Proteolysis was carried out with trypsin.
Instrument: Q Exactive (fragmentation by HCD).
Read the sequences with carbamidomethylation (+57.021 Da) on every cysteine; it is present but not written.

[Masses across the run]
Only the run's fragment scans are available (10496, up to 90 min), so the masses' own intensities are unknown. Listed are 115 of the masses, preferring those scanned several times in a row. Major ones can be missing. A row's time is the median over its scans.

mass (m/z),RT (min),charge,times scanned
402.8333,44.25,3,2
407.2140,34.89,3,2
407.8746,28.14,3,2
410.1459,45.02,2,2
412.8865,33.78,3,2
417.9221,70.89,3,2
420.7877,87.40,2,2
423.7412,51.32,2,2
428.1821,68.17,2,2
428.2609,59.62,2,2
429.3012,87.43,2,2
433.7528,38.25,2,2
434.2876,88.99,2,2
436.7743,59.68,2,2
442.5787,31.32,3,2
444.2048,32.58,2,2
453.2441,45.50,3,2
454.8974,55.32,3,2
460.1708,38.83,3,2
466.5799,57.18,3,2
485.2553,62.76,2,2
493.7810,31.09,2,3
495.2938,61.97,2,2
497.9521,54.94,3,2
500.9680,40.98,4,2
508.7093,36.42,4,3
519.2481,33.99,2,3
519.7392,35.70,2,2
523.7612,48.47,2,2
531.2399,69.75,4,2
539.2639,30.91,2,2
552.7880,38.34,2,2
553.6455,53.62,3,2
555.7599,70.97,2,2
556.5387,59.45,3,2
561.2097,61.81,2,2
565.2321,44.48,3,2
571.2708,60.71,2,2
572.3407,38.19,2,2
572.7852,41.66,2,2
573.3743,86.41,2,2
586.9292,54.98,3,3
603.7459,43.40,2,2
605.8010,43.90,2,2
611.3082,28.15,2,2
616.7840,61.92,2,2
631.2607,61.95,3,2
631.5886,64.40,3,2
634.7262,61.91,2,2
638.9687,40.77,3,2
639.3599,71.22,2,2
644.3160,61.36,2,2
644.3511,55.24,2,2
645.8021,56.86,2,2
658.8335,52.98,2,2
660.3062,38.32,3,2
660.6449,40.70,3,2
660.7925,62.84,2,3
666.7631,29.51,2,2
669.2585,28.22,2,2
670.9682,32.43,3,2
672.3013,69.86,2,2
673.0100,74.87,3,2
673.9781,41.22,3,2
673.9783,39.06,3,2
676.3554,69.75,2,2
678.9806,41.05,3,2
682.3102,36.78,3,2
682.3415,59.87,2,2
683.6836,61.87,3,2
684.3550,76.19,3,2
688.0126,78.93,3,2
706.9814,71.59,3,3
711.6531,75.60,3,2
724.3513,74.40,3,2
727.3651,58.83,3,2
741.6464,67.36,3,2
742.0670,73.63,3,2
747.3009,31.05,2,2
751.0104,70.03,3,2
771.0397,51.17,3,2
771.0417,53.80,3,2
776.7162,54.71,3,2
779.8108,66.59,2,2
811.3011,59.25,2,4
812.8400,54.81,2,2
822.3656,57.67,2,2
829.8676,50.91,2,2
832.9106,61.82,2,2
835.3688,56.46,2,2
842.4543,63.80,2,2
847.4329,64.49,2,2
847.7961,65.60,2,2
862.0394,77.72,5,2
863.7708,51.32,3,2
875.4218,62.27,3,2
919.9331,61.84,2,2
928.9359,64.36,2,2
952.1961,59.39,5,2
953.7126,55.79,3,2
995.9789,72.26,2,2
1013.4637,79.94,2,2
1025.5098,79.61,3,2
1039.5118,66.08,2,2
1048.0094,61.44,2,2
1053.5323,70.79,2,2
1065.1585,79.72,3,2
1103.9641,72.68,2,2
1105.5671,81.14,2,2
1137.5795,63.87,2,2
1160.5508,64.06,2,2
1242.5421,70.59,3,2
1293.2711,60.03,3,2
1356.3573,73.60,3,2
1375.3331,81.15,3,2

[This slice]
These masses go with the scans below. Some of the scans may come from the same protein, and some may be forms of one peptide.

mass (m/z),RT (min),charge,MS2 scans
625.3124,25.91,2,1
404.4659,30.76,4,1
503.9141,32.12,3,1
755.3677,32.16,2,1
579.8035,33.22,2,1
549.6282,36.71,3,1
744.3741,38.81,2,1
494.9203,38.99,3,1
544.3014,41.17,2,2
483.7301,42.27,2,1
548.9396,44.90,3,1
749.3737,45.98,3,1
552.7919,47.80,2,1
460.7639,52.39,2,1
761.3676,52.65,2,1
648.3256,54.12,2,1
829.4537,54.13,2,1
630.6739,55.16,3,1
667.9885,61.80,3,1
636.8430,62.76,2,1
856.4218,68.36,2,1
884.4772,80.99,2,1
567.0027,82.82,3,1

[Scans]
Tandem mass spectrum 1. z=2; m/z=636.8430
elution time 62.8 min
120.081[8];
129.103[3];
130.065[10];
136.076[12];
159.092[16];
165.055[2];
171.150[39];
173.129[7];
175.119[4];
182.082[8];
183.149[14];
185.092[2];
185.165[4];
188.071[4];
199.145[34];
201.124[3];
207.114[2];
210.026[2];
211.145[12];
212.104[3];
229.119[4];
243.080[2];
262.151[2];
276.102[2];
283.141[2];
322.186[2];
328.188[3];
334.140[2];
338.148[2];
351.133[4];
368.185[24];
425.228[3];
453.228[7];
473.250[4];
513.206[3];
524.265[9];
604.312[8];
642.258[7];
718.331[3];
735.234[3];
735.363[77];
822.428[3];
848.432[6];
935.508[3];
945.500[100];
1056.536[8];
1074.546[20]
Fragment annotation: 175.119 = y1 +R, 322.186 = y2 +F, 453.228 = y3 +M, 524.265 = y4 +A, 735.363 = y6 +PN, 368.185 = y6^2, 945.500 = y8 +PL, 473.250 = y8^2, 1074.546 = y9 +E, 199.145 = b2 +VV, 328.188 = b3 +E, 718.331 = y6-NH3, 1056.536 = y9-H2O, 171.150 = a2, 183.149 = PL-CO internal, 201.124 = VE-CO internal, 211.145 = PL internal, 212.104 = PN internal, 229.119 = VE internal, 283.141 = PNA internal, 120.081 = imm F
Top hit: VVEPLPNAMFR
Confidence in the match: high

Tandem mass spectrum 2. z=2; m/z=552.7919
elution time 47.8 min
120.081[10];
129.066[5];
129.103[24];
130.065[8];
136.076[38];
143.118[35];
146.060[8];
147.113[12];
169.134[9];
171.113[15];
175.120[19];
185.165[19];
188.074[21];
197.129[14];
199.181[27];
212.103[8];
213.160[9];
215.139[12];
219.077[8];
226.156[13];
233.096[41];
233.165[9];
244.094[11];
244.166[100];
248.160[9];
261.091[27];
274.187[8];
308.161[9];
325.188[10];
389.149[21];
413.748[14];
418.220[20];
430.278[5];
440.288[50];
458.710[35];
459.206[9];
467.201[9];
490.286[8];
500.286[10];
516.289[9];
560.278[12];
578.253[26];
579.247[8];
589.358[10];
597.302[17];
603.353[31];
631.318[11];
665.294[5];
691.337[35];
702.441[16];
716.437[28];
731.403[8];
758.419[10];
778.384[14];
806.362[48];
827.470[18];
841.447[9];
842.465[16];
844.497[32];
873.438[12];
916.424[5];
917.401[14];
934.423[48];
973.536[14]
Fragment annotation: 147.113 = y1 +K, 244.166 = y2 +P, 440.288 = y4 +PV, 603.353 = y5 +Y, 716.437 = y6 +L, 844.497 = y7 +Q, 973.536 = y8 +E, 261.091 = b2 +ME, 389.149 = b3 +Q, 665.294 = b5 +LY, 129.103 = y1-H2O, 226.156 = y2-H2O, 827.470 = y7-NH3, 233.096 = a2, 136.076 = imm Y
Top hit: MEQLYPVPK
Confidence in the match: high
Probably mixed in: NPLFDAAQAR, charge 2, m/z 551.79; its peaks: 175.120 = y1, 212.103 = b2, 325.188 = b3, 516.289 = y5, 631.318 = y6, 778.384 = y7

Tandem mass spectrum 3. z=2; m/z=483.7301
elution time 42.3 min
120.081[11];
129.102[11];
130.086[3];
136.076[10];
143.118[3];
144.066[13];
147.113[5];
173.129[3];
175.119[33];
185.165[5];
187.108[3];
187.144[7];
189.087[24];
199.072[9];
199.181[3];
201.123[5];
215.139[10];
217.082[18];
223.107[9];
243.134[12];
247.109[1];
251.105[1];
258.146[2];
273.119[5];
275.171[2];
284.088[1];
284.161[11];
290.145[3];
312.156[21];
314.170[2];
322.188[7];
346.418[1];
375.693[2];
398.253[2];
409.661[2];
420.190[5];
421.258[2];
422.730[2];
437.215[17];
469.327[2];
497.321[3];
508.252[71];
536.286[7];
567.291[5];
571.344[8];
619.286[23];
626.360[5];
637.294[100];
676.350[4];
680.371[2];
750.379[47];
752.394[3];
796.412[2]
Fragment annotation: 175.119 = y1 +R, 290.145 = y2 +D, 437.215 = y3 +F, 508.252 = y4 +A, 637.294 = y5 +E, 750.379 = y6 +I, 375.693 = y6^2, 217.082 = b2 +DT, 273.119 = y2-NH3, 420.190 = y3-NH3, 619.286 = y5-H2O, 199.072 = b2-H2O, 312.156 = b3-H2O, 189.087 = a2, 187.144 = TI-CO internal, 215.139 = TI internal, 243.134 = IE internal, 314.170 = IEA internal, 120.081 = imm F
Top hit: DTIEAFDR
Confidence in the match: high

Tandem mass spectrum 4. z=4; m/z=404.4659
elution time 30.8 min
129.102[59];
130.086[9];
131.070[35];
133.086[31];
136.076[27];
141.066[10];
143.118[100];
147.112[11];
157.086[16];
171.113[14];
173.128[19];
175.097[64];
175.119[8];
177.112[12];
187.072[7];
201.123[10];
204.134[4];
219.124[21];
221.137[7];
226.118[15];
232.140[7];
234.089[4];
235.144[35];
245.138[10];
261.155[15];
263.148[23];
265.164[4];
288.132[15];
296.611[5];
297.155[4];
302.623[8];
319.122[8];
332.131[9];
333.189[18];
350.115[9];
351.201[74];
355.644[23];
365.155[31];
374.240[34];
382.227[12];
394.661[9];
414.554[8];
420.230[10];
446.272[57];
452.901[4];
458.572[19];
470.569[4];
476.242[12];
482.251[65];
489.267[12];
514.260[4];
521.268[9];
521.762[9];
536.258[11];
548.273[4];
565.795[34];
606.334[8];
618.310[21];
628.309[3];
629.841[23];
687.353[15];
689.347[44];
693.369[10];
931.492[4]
Fragment annotation: 147.112 = y1 +K, 204.134 = y2 +G, 261.155 = y3 +G, 374.240 = y4 +L, 489.267 = y5 +D, 245.138 = y5^2, 618.310 = y6 +E, 689.347 = y7 +A, 931.492 = y9 +NK, 565.795 = y11^2 +AQ, 629.841 = y12^2 +K, 420.230 = y12^3, 687.353 = y13^2 +D, 458.572 = y13^3, 482.251 = y14^3 +A, 171.113 = b2 +GI, 333.189 = b10^3, 129.102 = y1-H2O, 130.086 = y1-NH3, 521.268 = y10-H2O^2, 521.762 = y10-NH3^2, 143.118 = a2
Top hit: GIADKAQNKAEDLGGK
Confidence in the match: high

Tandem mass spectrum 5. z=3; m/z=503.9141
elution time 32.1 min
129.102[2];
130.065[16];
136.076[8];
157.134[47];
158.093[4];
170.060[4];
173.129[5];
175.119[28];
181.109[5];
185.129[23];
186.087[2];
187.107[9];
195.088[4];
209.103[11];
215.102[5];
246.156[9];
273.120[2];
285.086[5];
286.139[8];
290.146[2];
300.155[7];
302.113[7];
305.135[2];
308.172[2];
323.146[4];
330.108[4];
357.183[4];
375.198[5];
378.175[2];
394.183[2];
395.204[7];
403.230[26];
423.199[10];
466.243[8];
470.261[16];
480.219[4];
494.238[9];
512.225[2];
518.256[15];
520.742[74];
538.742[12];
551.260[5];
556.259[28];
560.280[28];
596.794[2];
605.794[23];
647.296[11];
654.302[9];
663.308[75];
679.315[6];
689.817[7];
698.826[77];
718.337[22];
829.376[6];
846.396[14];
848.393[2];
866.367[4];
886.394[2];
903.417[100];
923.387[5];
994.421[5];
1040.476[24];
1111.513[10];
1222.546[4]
Fragment annotation: 175.119 = y1 +R, 290.146 = y2 +D, 403.230 = y3 +I, 518.256 = y4 +D, 647.296 = y5 +E, 718.337 = y6 +A, 846.396 = y7 +Q, 903.417 = y8 +G, 1040.476 = y9 +H, 520.742 = y9^2, 1111.513 = y10 +A, 556.259 = y10^2, 605.794 = y11^2 +V, 663.308 = y12^2 +D, 698.826 = y13^2 +A, 185.129 = b2 +LA, 300.155 = b3 +D, 470.261 = b5 +VA, 158.093 = y1-NH3, 273.120 = y2-NH3, 829.376 = y7-NH3, 886.394 = y8-NH3, 512.225 = y9-NH3^2, 596.794 = y11-H2O^2, 654.302 = y12-H2O^2, 689.817 = y13-H2O^2, 157.134 = a2, 181.109 = AH-CO internal, 186.087 = GQ internal, 187.107 = DV-CO internal, 195.088 = HG internal, 209.103 = AH internal, 215.102 = DV internal, 286.139 = ADV internal, 308.172 = VAH internal, 323.146 = HGQ internal, 394.183 = AHGQ internal, 423.199 = DVAH internal
Top hit: LADVAHGQAEDIDR
Confidence in the match: high

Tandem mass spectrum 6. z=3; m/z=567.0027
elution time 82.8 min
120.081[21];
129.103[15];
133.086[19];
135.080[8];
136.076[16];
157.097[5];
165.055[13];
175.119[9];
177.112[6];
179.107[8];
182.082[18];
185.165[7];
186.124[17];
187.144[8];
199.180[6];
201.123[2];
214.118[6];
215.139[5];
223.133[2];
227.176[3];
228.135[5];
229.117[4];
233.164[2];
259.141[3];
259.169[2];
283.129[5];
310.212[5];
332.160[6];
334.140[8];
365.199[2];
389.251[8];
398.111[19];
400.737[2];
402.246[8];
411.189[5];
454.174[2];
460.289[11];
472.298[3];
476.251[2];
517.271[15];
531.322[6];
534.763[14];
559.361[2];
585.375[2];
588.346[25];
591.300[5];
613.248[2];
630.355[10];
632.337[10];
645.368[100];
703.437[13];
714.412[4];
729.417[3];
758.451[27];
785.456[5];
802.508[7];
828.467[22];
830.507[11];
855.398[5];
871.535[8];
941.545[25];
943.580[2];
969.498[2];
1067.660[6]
Fragment annotation: 175.119 = y1 +R, 389.251 = y3 +LT, 460.289 = y4 +A, 531.322 = y5 +A, 588.346 = y6 +G, 645.368 = y7 +G, 758.451 = y8 +L, 871.535 = y9 +L, 1067.660 = y11 +PV, 157.097 = b2 +GV, 228.135 = b3 +A, 632.337 = b6 +EKF, 365.199 = b7^2 +P, 828.467 = b8 +V, 941.545 = b9 +L, 259.141 = y2-NH3, 186.124 = y3-H2O^2, 129.103 = a2, 187.144 = LT-CO internal, 199.180 = LL-CO internal, 215.139 = LT internal, 227.176 = LL internal, 310.212 = PVL internal, 476.251 = AEKF internal, 120.081 = imm F
Top hit: GVAEKFPVLLGGAALTR
Confidence in the match: high

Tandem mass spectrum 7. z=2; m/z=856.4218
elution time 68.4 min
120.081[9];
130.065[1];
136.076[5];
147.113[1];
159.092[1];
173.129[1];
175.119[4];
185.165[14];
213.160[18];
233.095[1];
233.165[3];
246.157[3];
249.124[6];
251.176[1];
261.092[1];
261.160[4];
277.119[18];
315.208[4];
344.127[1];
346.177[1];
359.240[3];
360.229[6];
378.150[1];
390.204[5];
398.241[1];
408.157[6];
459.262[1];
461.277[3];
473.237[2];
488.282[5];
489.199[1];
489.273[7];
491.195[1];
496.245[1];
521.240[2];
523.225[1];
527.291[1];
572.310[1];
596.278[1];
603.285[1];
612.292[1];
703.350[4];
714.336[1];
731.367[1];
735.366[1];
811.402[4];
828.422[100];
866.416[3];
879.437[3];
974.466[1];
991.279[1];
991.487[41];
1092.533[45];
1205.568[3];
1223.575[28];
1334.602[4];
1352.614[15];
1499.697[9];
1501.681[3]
Fragment annotation: 175.119 = y1 +R, 246.157 = y2 +A, 359.240 = y3 +I, 488.282 = y4 +E, 731.367 = y6 +NE, 828.422 = y7 +P, 991.487 = y8 +Y, 496.245 = y8^2, 1092.533 = y9 +T, 1223.575 = y10 +M, 612.292 = y10^2, 1352.614 = y11 +E, 1499.697 = y12 +F, 213.160 = b2 +VL, 360.229 = b3 +F, 489.273 = b4 +E, 714.336 = y6-NH3, 811.402 = y7-NH3, 974.466 = y8-NH3, 1205.568 = y10-H2O, 603.285 = y10-H2O^2, 1334.602 = y11-H2O, 703.350 = b6-H2O, 866.416 = b7-H2O, 185.165 = a2, 461.277 = a4, 233.095 = MT internal, 233.165 = LF-CO internal, 249.124 = FE-CO internal, 261.092 = EM internal, 261.160 = LF internal, 277.119 = FE internal, 390.204 = LFE internal, 408.157 = FEM internal, 521.240 = LFEM internal, 120.081 = imm F, 136.076 = imm Y
Top hit: VLFEMTYPNEEIAR
Confidence in the match: high

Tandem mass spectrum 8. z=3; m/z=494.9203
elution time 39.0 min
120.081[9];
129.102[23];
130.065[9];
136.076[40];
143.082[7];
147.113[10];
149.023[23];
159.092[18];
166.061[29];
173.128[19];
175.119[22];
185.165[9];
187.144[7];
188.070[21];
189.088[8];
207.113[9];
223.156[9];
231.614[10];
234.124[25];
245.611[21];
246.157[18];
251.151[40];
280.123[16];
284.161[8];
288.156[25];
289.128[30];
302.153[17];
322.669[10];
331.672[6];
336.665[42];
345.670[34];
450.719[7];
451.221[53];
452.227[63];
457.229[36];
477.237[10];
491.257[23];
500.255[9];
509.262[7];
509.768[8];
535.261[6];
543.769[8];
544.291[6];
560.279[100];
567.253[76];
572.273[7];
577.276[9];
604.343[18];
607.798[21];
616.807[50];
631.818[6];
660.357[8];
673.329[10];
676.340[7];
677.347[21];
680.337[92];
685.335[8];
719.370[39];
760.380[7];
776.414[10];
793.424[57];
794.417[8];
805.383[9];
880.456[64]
Fragment annotation: 175.119 = y1 +R, 452.227 = y3 +YN, 567.253 = y4 +D, 680.337 = y5 +L, 793.424 = y6 +L, 880.456 = y7 +S, 509.262 = y8^2 +H, 616.807 = y11^2 +GAS, 685.335 = y12^2 +H, 457.229 = y12^3, 251.151 = b2 +IH, 302.153 = b6^2, 345.670 = b7^2 +S, 500.255 = y8-H2O^2, 543.769 = y9-H2O^2, 607.798 = y11-H2O^2, 336.665 = b7-H2O^2, 223.156 = a2, 136.076 = imm Y, 509.768 = y8^2 iso1
Top hit: IHGASHSLLDYNR
Confidence in the match: high

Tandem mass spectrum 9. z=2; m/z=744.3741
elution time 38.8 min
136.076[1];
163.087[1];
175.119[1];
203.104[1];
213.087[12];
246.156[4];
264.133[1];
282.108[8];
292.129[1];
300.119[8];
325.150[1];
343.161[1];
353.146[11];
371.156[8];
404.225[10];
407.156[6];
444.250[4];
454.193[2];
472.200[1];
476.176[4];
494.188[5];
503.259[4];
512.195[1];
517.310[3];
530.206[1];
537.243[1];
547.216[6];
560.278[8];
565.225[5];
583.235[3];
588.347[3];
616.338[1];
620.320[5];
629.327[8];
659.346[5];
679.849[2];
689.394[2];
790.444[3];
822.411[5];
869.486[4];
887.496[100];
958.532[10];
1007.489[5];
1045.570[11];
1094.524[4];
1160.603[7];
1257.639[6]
Fragment annotation: 175.119 = y1 +R, 246.156 = y2 +A, 404.225 = y4 +GT, 517.310 = y5 +I, 588.347 = y6 +A, 689.394 = y7 +T, 790.444 = y8 +T, 887.496 = y9 +P, 444.250 = y9^2, 958.532 = y10 +A, 1045.570 = y11 +S, 1257.639 = y13 +PD, 629.327 = y13^2, 679.849 = y14^2 +T, 530.206 = b5, 869.486 = y9-H2O, 620.320 = y13-H2O^2, 213.087 = b2-H2O, 512.195 = b5-H2O, 583.235 = b6-H2O, 203.104 = a2, 282.108 = PDS-H2O internal, 300.119 = PDS internal, 371.156 = PDSA internal
Top hit: [+42.0106]-STPDSAPTTAIGTAR
Confidence in the match: high

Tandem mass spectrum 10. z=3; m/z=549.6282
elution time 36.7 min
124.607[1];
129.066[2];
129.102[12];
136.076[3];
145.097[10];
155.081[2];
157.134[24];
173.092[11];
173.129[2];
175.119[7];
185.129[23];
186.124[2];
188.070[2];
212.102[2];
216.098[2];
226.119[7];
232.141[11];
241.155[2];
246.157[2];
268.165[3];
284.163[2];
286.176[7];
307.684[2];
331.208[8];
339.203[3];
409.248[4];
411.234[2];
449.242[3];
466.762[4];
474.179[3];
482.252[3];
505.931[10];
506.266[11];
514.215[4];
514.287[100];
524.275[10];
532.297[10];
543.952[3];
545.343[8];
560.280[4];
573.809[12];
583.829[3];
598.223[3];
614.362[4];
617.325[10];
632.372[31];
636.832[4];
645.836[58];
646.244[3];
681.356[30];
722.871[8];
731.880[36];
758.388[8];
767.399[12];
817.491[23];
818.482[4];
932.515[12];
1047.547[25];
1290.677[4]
Fragment annotation: 175.119 = y1 +R, 232.141 = y2 +G, 331.208 = y3 +V, 545.343 = y5 +TL, 632.372 = y6 +S, 817.491 = y8 +GK, 409.248 = y8^2, 932.515 = y9 +D, 466.762 = y9^2, 1047.547 = y10 +D, 524.275 = y10^2, 573.809 = y11^2 +V, 617.325 = y12^2 +S, 1290.677 = y13 +G, 645.836 = y13^2, 681.356 = y14^2 +A, 731.880 = y15^2 +T, 767.399 = y16^2 +A, 185.129 = b2 +LA, 286.176 = b3 +T, 614.362 = y6-H2O, 307.684 = y6-H2O^2, 636.832 = y13-H2O^2, 722.871 = y15-H2O^2, 758.388 = y16-H2O^2, 268.165 = b3-H2O, 339.203 = b4-H2O, 157.134 = a2, 543.952 = precursor-NH3^3, 129.066 = AG internal, 145.097 = AT-CO internal, 155.081 = AT-H2O internal, 173.092 = AT internal, 186.124 = GK internal, 216.098 = AGS internal
Top hit: LATAGSVDDGKSTLVGR
Confidence in the match: high

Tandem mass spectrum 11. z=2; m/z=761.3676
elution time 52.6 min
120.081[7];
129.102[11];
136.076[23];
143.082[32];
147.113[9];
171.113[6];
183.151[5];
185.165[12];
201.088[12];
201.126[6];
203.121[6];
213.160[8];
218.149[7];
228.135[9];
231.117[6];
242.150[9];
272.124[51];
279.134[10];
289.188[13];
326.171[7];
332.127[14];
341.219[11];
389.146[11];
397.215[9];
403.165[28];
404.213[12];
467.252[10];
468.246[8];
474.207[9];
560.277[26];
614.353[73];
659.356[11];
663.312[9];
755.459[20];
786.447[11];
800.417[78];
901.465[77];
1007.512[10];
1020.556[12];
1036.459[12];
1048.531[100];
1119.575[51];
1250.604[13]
Fragment annotation: 147.113 = y1 +K, 218.149 = y2 +A, 289.188 = y3 +A, 404.213 = y4 +D, 614.353 = y6 +PI, 800.417 = y8 +GE, 901.465 = y9 +T, 1048.531 = y10 +F, 1119.575 = y11 +A, 1250.604 = y12 +M, 143.082 = b2 +AA, 272.124 = b3 +E, 403.165 = b4 +M, 474.207 = b5 +A, 129.102 = y1-H2O, 201.126 = y2-NH3, 201.088 = AE internal, 326.171 = PID internal, 332.127 = AEM internal, 468.246 = PIDAA internal, 120.081 = imm F
Top hit: AAEMAFTGEPIDAAK
Confidence in the match: high

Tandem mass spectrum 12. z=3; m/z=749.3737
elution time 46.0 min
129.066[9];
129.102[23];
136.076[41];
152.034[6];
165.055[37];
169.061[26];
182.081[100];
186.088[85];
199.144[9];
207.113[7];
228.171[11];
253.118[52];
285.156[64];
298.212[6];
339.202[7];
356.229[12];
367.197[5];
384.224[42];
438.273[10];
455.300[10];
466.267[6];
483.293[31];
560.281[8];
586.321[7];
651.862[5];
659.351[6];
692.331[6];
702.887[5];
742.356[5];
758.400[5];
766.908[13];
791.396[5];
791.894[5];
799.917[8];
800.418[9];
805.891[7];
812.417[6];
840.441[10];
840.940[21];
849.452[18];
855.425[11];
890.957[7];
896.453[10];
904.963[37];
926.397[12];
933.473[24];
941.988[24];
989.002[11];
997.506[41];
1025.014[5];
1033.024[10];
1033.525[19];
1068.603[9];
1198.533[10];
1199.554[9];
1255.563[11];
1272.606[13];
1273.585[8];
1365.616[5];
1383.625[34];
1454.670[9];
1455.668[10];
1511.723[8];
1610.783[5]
Fragment annotation: 182.081 = y1 +Y, 253.118 = y2 +A, 186.088 = b2 +GQ, 285.156 = b3 +V, 384.224 = b4 +V, 483.293 = b5 +V, 1068.603 = b11, 651.862 = b13^2 +PH, 766.908 = b15^2 +TE, 840.441 = b16^2 +F, 904.963 = b17^2 +E, 933.473 = b18^2 +G, 997.506 = b19^2 +Q, 1033.024 = b20^2 +A, 926.397 = y8-H2O, 169.061 = b2-NH3, 367.197 = b4-NH3, 466.267 = b5-NH3, 758.400 = b15-NH3^2, 896.453 = b17-NH3^2, 356.229 = a4, 455.300 = a5, 199.144 = VV internal, 228.171 = VK internal, 298.212 = VVV internal, 136.076 = imm Y, 1033.525 = b20^2 iso1
Top hit: GQVVVKPGTTTPHTEFEGQAY
Confidence in the match: high

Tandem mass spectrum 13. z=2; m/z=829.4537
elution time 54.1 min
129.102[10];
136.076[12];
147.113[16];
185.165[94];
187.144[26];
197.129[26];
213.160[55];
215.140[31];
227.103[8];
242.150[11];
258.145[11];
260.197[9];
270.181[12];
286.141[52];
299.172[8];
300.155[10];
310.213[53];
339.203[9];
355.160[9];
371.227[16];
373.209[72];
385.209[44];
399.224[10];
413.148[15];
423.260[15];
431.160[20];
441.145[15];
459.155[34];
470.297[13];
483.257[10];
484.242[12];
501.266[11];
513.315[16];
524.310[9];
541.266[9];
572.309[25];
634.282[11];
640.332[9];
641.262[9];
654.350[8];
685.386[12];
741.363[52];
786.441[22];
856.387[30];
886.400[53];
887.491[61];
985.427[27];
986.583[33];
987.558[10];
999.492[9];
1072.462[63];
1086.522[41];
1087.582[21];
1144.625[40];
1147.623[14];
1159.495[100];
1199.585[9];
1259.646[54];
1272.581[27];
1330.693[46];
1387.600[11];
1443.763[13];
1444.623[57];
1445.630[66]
Fragment annotation: 147.113 = y1 +K, 373.209 = y3 +PE, 501.266 = y4 +Q, 572.309 = y5 +A, 685.386 = y6 +L, 786.441 = y7 +T, 887.491 = y8 +T, 1087.582 = y10 +TV, 1144.625 = y11 +G, 1259.646 = y12 +D, 1330.693 = y13 +A, 1443.763 = y14 +L, 215.140 = b2 +IT, 129.102 = y1-H2O, 258.145 = y2-H2O, 483.257 = y4-H2O, 484.242 = y4-NH3, 197.129 = b2-H2O, 310.213 = b3-H2O, 654.350 = b7-H2O, 187.144 = a2, 300.155 = LAD internal, 355.160 = QPE internal
Top hit: ITLADGTVTTLAQPEK
Confidence in the match: high
Probably mixed in: VLGDLSSEDGCTYLK, charge 2, m/z 828.89; its peaks: 213.160 = b2, 260.197 = y2, 270.181 = b3, 385.209 = b4, 423.260 = y3, 524.310 = y4, 741.363 = y6, 856.387 = y7, 985.427 = y8, 1072.462 = y9, 1159.495 = y10, 1272.581 = y11, 1387.600 = y12, 1444.623 = y13

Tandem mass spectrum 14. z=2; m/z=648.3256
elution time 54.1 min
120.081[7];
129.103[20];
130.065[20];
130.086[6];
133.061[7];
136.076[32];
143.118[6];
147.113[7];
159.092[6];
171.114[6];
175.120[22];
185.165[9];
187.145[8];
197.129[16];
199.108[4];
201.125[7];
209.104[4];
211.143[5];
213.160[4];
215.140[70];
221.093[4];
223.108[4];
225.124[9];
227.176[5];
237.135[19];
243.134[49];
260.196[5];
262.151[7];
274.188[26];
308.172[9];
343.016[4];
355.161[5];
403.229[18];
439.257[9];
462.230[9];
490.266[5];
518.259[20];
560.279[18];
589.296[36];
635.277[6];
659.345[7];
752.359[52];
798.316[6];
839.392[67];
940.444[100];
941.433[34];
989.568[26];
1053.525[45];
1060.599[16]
Fragment annotation: 175.120 = y1 +R, 274.188 = y2 +V, 403.229 = y3 +E, 518.259 = y4 +D, 589.296 = y5 +A, 752.359 = y6 +Y, 839.392 = y7 +S, 940.444 = y8 +T, 1053.525 = y9 +L, 243.134 = b2 +EL, 225.124 = b2-H2O, 439.257 = b4-H2O, 215.140 = a2, 227.176 = LL internal, 136.076 = imm Y
Top hit: ELLTSYADEVR
Confidence in the match: high

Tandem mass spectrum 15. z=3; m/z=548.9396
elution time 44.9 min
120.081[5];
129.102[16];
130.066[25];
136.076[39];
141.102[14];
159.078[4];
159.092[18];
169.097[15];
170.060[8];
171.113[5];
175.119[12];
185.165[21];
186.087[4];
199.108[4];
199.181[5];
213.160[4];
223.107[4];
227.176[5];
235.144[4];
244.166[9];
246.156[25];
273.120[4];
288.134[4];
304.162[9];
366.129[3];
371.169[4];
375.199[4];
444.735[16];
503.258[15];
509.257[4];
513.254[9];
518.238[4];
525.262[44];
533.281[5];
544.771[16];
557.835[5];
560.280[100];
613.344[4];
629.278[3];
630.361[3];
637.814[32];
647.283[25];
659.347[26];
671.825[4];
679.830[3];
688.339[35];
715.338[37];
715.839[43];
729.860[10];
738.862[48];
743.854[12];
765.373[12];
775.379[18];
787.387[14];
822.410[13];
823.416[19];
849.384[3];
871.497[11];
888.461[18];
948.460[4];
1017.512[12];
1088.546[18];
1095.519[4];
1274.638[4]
Fragment annotation: 244.166 = y2 +PK, 518.238 = y4 +NC, 647.283 = y5 +E, 775.379 = y6 +K, 888.461 = y7 +L, 444.735 = y7^2, 1017.512 = y8 +E, 509.257 = y8^2, 1088.546 = y9 +A, 544.771 = y9^2, 637.814 = y10^2 +W, 688.339 = y11^2 +T, 738.862 = y12^2 +T, 787.387 = y13^2 +P, 525.262 = y13^3, 169.097 = b2 +AP, 129.102 = y1-H2O, 629.278 = y5-H2O, 679.830 = y11-NH3^2, 729.860 = y12-H2O^2, 141.102 = a2, 159.092 = imm W
Top hit: APTTWAELKENCPK
Confidence in the match: high

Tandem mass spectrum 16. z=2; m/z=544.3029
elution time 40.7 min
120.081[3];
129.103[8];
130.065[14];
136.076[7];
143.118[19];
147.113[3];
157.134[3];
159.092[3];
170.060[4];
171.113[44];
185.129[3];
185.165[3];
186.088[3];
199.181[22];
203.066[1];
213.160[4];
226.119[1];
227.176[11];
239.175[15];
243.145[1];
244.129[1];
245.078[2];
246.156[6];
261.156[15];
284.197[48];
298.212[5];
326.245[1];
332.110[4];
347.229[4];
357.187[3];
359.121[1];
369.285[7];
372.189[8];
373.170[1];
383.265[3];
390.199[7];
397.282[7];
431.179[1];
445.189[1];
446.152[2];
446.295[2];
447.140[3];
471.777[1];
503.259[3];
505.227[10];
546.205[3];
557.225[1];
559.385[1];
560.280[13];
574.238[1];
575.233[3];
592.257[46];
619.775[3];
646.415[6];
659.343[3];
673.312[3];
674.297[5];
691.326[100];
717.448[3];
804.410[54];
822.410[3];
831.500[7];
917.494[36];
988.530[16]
Fragment annotation: 147.113 = y1 +K, 261.156 = y2 +N, 390.199 = y3 +E, 505.227 = y4 +D, 592.257 = y5 +S, 691.326 = y6 +V, 804.410 = y7 +I, 917.494 = y8 +L, 988.530 = y9 +A, 171.113 = b2 +VA, 284.197 = b3 +L, 397.282 = b4 +I, 129.103 = y1-H2O, 243.145 = y2-H2O, 244.129 = y2-NH3, 372.189 = y3-H2O, 373.170 = y3-NH3, 575.233 = y5-NH3, 673.312 = y6-H2O, 674.297 = y6-NH3, 143.118 = a2, 369.285 = a4, 157.134 = AL-CO internal, 185.129 = AL internal, 185.165 = IV-CO internal, 199.181 = LI-CO internal, 203.066 = SD internal, 213.160 = IV internal, 227.176 = LI internal, 245.078 = DE internal, 298.212 = ALI internal, 326.245 = LIV internal, 332.110 = SDE internal, 359.121 = DEN internal, 431.179 = VSDE internal, 446.152 = SDEN internal
Top hit: VALIVSDENK
Confidence in the match: high

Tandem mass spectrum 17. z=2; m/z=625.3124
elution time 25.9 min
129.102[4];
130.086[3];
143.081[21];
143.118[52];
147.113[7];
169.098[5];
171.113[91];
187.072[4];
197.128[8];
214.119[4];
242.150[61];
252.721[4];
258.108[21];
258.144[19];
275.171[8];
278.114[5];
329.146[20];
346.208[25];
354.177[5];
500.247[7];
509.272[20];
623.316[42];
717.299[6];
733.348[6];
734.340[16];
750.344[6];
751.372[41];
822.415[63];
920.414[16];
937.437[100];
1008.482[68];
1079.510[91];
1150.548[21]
Fragment annotation: 147.113 = y1 +K, 275.171 = y2 +Q, 346.208 = y3 +A, 509.272 = y4 +Y, 623.316 = y5 +N, 751.372 = y6 +Q, 822.415 = y7 +A, 937.437 = y8 +D, 1008.482 = y9 +A, 1079.510 = y10 +A, 1150.548 = y11 +A, 171.113 = b2 +VA, 242.150 = b3 +A, 129.102 = y1-H2O, 130.086 = y1-NH3, 258.144 = y2-NH3, 734.340 = y6-NH3, 920.414 = y8-NH3, 143.118 = a2, 143.081 = AA internal, 187.072 = AD internal, 214.119 = AAA internal, 258.108 = AAD internal, 278.114 = NY internal, 329.146 = AAAD internal
Top hit: VAAADAQNYAQK
Confidence in the match: high

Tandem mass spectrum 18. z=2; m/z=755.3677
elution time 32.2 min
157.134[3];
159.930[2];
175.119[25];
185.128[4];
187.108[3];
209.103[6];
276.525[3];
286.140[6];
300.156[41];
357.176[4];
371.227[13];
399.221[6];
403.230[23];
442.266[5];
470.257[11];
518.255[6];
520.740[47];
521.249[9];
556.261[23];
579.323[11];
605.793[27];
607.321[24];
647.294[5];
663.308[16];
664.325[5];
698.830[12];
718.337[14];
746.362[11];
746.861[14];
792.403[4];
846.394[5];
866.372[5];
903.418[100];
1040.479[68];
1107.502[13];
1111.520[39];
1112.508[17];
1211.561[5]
Same neutral mass as scan 5, in a different charge state and at about the same time. Shared peaks include that scan's y8, y9, y9^2, y10, y10^2, y11^2, y12^2 and y13^2.
Fragment annotation: 175.119 = y1 +R, 403.230 = y3 +ID, 518.255 = y4 +D, 647.294 = y5 +E, 718.337 = y6 +A, 846.394 = y7 +Q, 903.418 = y8 +G, 1040.479 = y9 +H, 520.740 = y9^2, 1111.520 = y10 +A, 556.261 = y10^2, 605.793 = y11^2 +V, 663.308 = y12^2 +D, 698.830 = y13^2 +A, 185.128 = b2 +LA, 300.156 = b3 +D, 399.221 = b4 +V, 470.257 = b5 +A, 607.321 = b6 +H, 792.403 = b8 +GQ, 1107.502 = b11 +AED, 157.134 = a2, 371.227 = a4, 442.266 = a5, 579.323 = a6, 746.362 = precursor-H2O^2, 746.861 = precursor-NH3^2, 209.103 = AH internal, 286.140 = ADV internal, 357.176 = ADVA internal
Top hit: LADVAHGQAEDIDR
Confidence in the match: high

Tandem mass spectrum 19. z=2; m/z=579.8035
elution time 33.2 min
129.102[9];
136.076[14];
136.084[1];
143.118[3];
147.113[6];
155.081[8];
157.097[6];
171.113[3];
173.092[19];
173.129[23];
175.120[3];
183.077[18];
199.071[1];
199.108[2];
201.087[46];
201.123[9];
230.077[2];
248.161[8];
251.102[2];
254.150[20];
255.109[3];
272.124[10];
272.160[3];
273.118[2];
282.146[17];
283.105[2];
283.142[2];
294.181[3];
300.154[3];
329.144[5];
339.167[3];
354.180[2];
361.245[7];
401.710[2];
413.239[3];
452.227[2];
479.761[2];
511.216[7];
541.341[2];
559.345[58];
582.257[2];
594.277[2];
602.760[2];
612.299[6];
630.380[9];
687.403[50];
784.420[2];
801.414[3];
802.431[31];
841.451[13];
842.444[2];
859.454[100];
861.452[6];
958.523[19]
Fragment annotation: 147.113 = y1 +K, 248.161 = y2 +T, 361.245 = y3 +L, 559.345 = y5 +PT, 630.380 = y6 +A, 687.403 = y7 +G, 802.431 = y8 +D, 859.454 = y9 +G, 958.523 = y10 +V, 479.761 = y10^2, 201.087 = b2 +EA, 300.154 = b3 +V, 129.102 = y1-H2O, 541.341 = y5-H2O, 784.420 = y8-H2O, 841.451 = y9-H2O, 183.077 = b2-H2O, 282.146 = b3-H2O, 339.167 = b4-H2O, 511.216 = b6-H2O, 582.257 = b7-H2O, 173.092 = a2, 272.160 = a3, 143.118 = AV-CO internal, 157.097 = VG internal, 171.113 = AV internal, 199.108 = PT internal, 230.077 = GDG internal, 272.124 = VGD internal, 329.144 = VGDG internal, 413.239 = PTLT internal
Top hit: EAVGDGAPTLTK
Confidence in the match: high

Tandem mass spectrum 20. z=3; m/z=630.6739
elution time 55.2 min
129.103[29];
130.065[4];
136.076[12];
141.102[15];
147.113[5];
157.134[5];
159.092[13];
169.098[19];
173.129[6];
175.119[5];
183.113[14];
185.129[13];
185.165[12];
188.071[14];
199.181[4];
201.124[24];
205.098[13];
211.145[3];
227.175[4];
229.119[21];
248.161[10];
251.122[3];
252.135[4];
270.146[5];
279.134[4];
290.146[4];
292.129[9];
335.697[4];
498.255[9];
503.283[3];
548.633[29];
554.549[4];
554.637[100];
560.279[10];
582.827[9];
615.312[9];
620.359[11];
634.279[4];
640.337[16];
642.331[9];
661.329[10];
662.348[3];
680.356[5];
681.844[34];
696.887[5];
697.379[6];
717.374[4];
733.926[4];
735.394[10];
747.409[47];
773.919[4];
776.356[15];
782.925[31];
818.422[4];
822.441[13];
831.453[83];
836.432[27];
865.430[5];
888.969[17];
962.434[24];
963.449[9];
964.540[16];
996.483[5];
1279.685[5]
Fragment annotation: 147.113 = y1 +K, 248.161 = y2 +T, 620.359 = y6, 735.394 = y7 +D, 836.432 = y8 +T, 964.540 = y9 +K, 582.827 = y11^2 +SL, 1279.685 = y12 +D, 640.337 = y12^2, 696.887 = y13^2 +I, 747.409 = y14^2 +T, 782.925 = y15^2 +A, 831.453 = y16^2 +P, 554.637 = y16^3, 888.969 = y17^2 +D, 229.119 = b2 +ID, 498.255 = b5 +PAT, 129.103 = y1-H2O, 717.374 = y7-H2O, 818.422 = y8-H2O, 773.919 = y15-H2O^2, 822.441 = y16-H2O^2, 201.124 = a2, 141.102 = PA-CO internal, 169.098 = PA internal, 252.135 = PAT-H2O internal, 270.146 = PAT internal
Top hit: IDPATIDSLKTDSATLTK
Confidence in the match: high

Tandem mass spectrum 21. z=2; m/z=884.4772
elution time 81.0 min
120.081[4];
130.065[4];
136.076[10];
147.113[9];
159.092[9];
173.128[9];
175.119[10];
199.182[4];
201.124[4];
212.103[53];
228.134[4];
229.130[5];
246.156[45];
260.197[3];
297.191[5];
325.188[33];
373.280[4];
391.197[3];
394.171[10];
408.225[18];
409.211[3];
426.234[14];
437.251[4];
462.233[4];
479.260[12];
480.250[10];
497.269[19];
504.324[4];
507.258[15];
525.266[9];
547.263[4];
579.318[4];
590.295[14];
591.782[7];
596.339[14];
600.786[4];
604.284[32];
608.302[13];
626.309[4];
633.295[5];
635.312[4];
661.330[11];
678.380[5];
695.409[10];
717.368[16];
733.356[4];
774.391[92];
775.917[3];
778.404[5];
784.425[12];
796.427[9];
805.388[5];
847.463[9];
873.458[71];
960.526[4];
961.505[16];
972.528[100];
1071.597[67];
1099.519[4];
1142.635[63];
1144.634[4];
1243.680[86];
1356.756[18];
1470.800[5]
Fragment annotation: 175.119 = y1 +R, 246.156 = y2 +A, 547.263 = y4 +WD, 604.284 = y5 +G, 717.368 = y6 +L, 774.391 = y7 +G, 873.458 = y8 +V, 972.528 = y9 +V, 1071.597 = y10 +V, 1142.635 = y11 +A, 1243.680 = y12 +T, 1356.756 = y13 +L, 1470.800 = y14 +N, 525.266 = b5, 626.309 = b6 +T, 796.427 = b8 +AV, 229.130 = y2-NH3, 775.917 = y15-NH3^2, 394.171 = b4-H2O, 507.258 = b5-H2O, 608.302 = b6-H2O, 778.404 = b8-H2O, 497.269 = a5, 212.103 = PN internal, 228.134 = NL internal, 325.188 = PNL internal, 426.234 = PNLT internal, 596.339 = PNLTAV internal, 159.092 = imm W
Top hit: EAPNLTAVVVGLGWDAR
Confidence in the match: high

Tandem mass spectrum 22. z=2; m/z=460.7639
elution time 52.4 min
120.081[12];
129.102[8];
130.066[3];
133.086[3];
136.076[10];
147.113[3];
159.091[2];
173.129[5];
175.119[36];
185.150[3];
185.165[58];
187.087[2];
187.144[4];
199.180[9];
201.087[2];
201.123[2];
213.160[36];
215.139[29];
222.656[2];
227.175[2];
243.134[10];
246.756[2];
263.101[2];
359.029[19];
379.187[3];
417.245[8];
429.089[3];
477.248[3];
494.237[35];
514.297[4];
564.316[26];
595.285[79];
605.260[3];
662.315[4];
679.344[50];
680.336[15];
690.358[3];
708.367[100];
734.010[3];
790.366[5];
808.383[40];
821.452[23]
Fragment annotation: 175.119 = y1 +R, 494.237 = y4 +GFD, 595.285 = y5 +T, 708.367 = y6 +I, 821.452 = y7 +L, 213.160 = b2 +VL, 690.358 = y6-H2O, 185.165 = a2, 187.144 = IT-CO internal, 199.180 = LI-CO internal, 215.139 = IT internal, 227.175 = LI internal, 263.101 = FD internal, 120.081 = imm F
Top hit: VLITGFDR
Confidence in the match: fairly high
Source protein: Cathepsin O (Ctso, Q8BM88)
Probably mixed in: IEDFLER, charge 2, m/z 461.24; its peaks: 243.134 = b2, 417.245 = y3, 564.316 = y4, 679.344 = y5, 808.383 = y6

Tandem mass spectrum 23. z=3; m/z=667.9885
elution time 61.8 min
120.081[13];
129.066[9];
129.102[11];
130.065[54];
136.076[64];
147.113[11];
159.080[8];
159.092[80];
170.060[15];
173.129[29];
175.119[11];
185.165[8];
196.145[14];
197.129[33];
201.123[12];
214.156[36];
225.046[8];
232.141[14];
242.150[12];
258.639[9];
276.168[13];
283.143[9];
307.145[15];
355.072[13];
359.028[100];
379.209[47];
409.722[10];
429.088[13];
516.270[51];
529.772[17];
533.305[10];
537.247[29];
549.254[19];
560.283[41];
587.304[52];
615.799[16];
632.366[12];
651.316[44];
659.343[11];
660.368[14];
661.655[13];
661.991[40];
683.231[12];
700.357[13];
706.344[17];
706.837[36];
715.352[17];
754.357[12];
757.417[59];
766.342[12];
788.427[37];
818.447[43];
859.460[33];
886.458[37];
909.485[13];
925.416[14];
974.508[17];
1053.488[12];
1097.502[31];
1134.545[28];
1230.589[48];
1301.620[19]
Fragment annotation: 175.119 = y1 +R, 232.141 = y2 +G, 379.209 = y3 +F, 516.270 = y4 +H, 258.639 = y4^2, 587.304 = y5 +A, 757.417 = y7 +GL, 886.458 = y8 +E, 529.772 = y10^2 +AT, 1230.589 = y12 +GD, 615.799 = y12^2, 1301.620 = y13 +A, 651.316 = y13^2, 715.352 = y14^2 +Q, 242.150 = b2 +QI, 706.344 = y14-H2O^2, 706.837 = y14-NH3^2, 754.357 = b7-NH3, 925.416 = b9-H2O, 1097.502 = b11-H2O, 214.156 = a2, 661.655 = precursor-H2O^3, 661.991 = precursor-NH3^3, 129.066 = AG internal, 120.081 = imm F, 159.092 = imm W
Top hit: QIGSWQAGDATEGLAHFGR via the M+1 peak
Confidence in the match: high

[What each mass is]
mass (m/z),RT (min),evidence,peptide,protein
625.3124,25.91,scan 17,VAAADAQNYAQK,-
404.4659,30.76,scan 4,GIADKAQNKAEDLGGK,-
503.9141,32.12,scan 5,LADVAHGQAEDIDR,-
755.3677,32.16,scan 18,LADVAHGQAEDIDR,-
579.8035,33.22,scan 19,EAVGDGAPTLTK,-
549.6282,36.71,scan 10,LATAGSVDDGKSTLVGR,-
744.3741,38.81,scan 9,[+42.0106]-STPDSAPTTAIGTAR,-
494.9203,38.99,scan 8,IHGASHSLLDYNR,-
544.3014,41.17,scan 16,VALIVSDENK,-
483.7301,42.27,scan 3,DTIEAFDR,-
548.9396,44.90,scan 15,APTTWAELKENCPK,-
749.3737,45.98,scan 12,GQVVVKPGTTTPHTEFEGQAY,-
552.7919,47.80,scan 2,MEQLYPVPK,-
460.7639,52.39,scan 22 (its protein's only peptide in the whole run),VLITGFDR,Ctso (rests on one peptide)
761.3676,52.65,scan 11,AAEMAFTGEPIDAAK,-
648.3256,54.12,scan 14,ELLTSYADEVR,-
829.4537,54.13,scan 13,ITLADGTVTTLAQPEK,-
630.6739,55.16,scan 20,IDPATIDSLKTDSATLTK,-
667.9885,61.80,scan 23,QIGSWQAGDATEGLAHFGR via the M+1 peak,-
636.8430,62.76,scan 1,VVEPLPNAMFR,-
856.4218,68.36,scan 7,VLFEMTYPNEEIAR,-
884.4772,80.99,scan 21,EAPNLTAVVVGLGWDAR,-
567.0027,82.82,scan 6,GVAEKFPVLLGGAALTR,-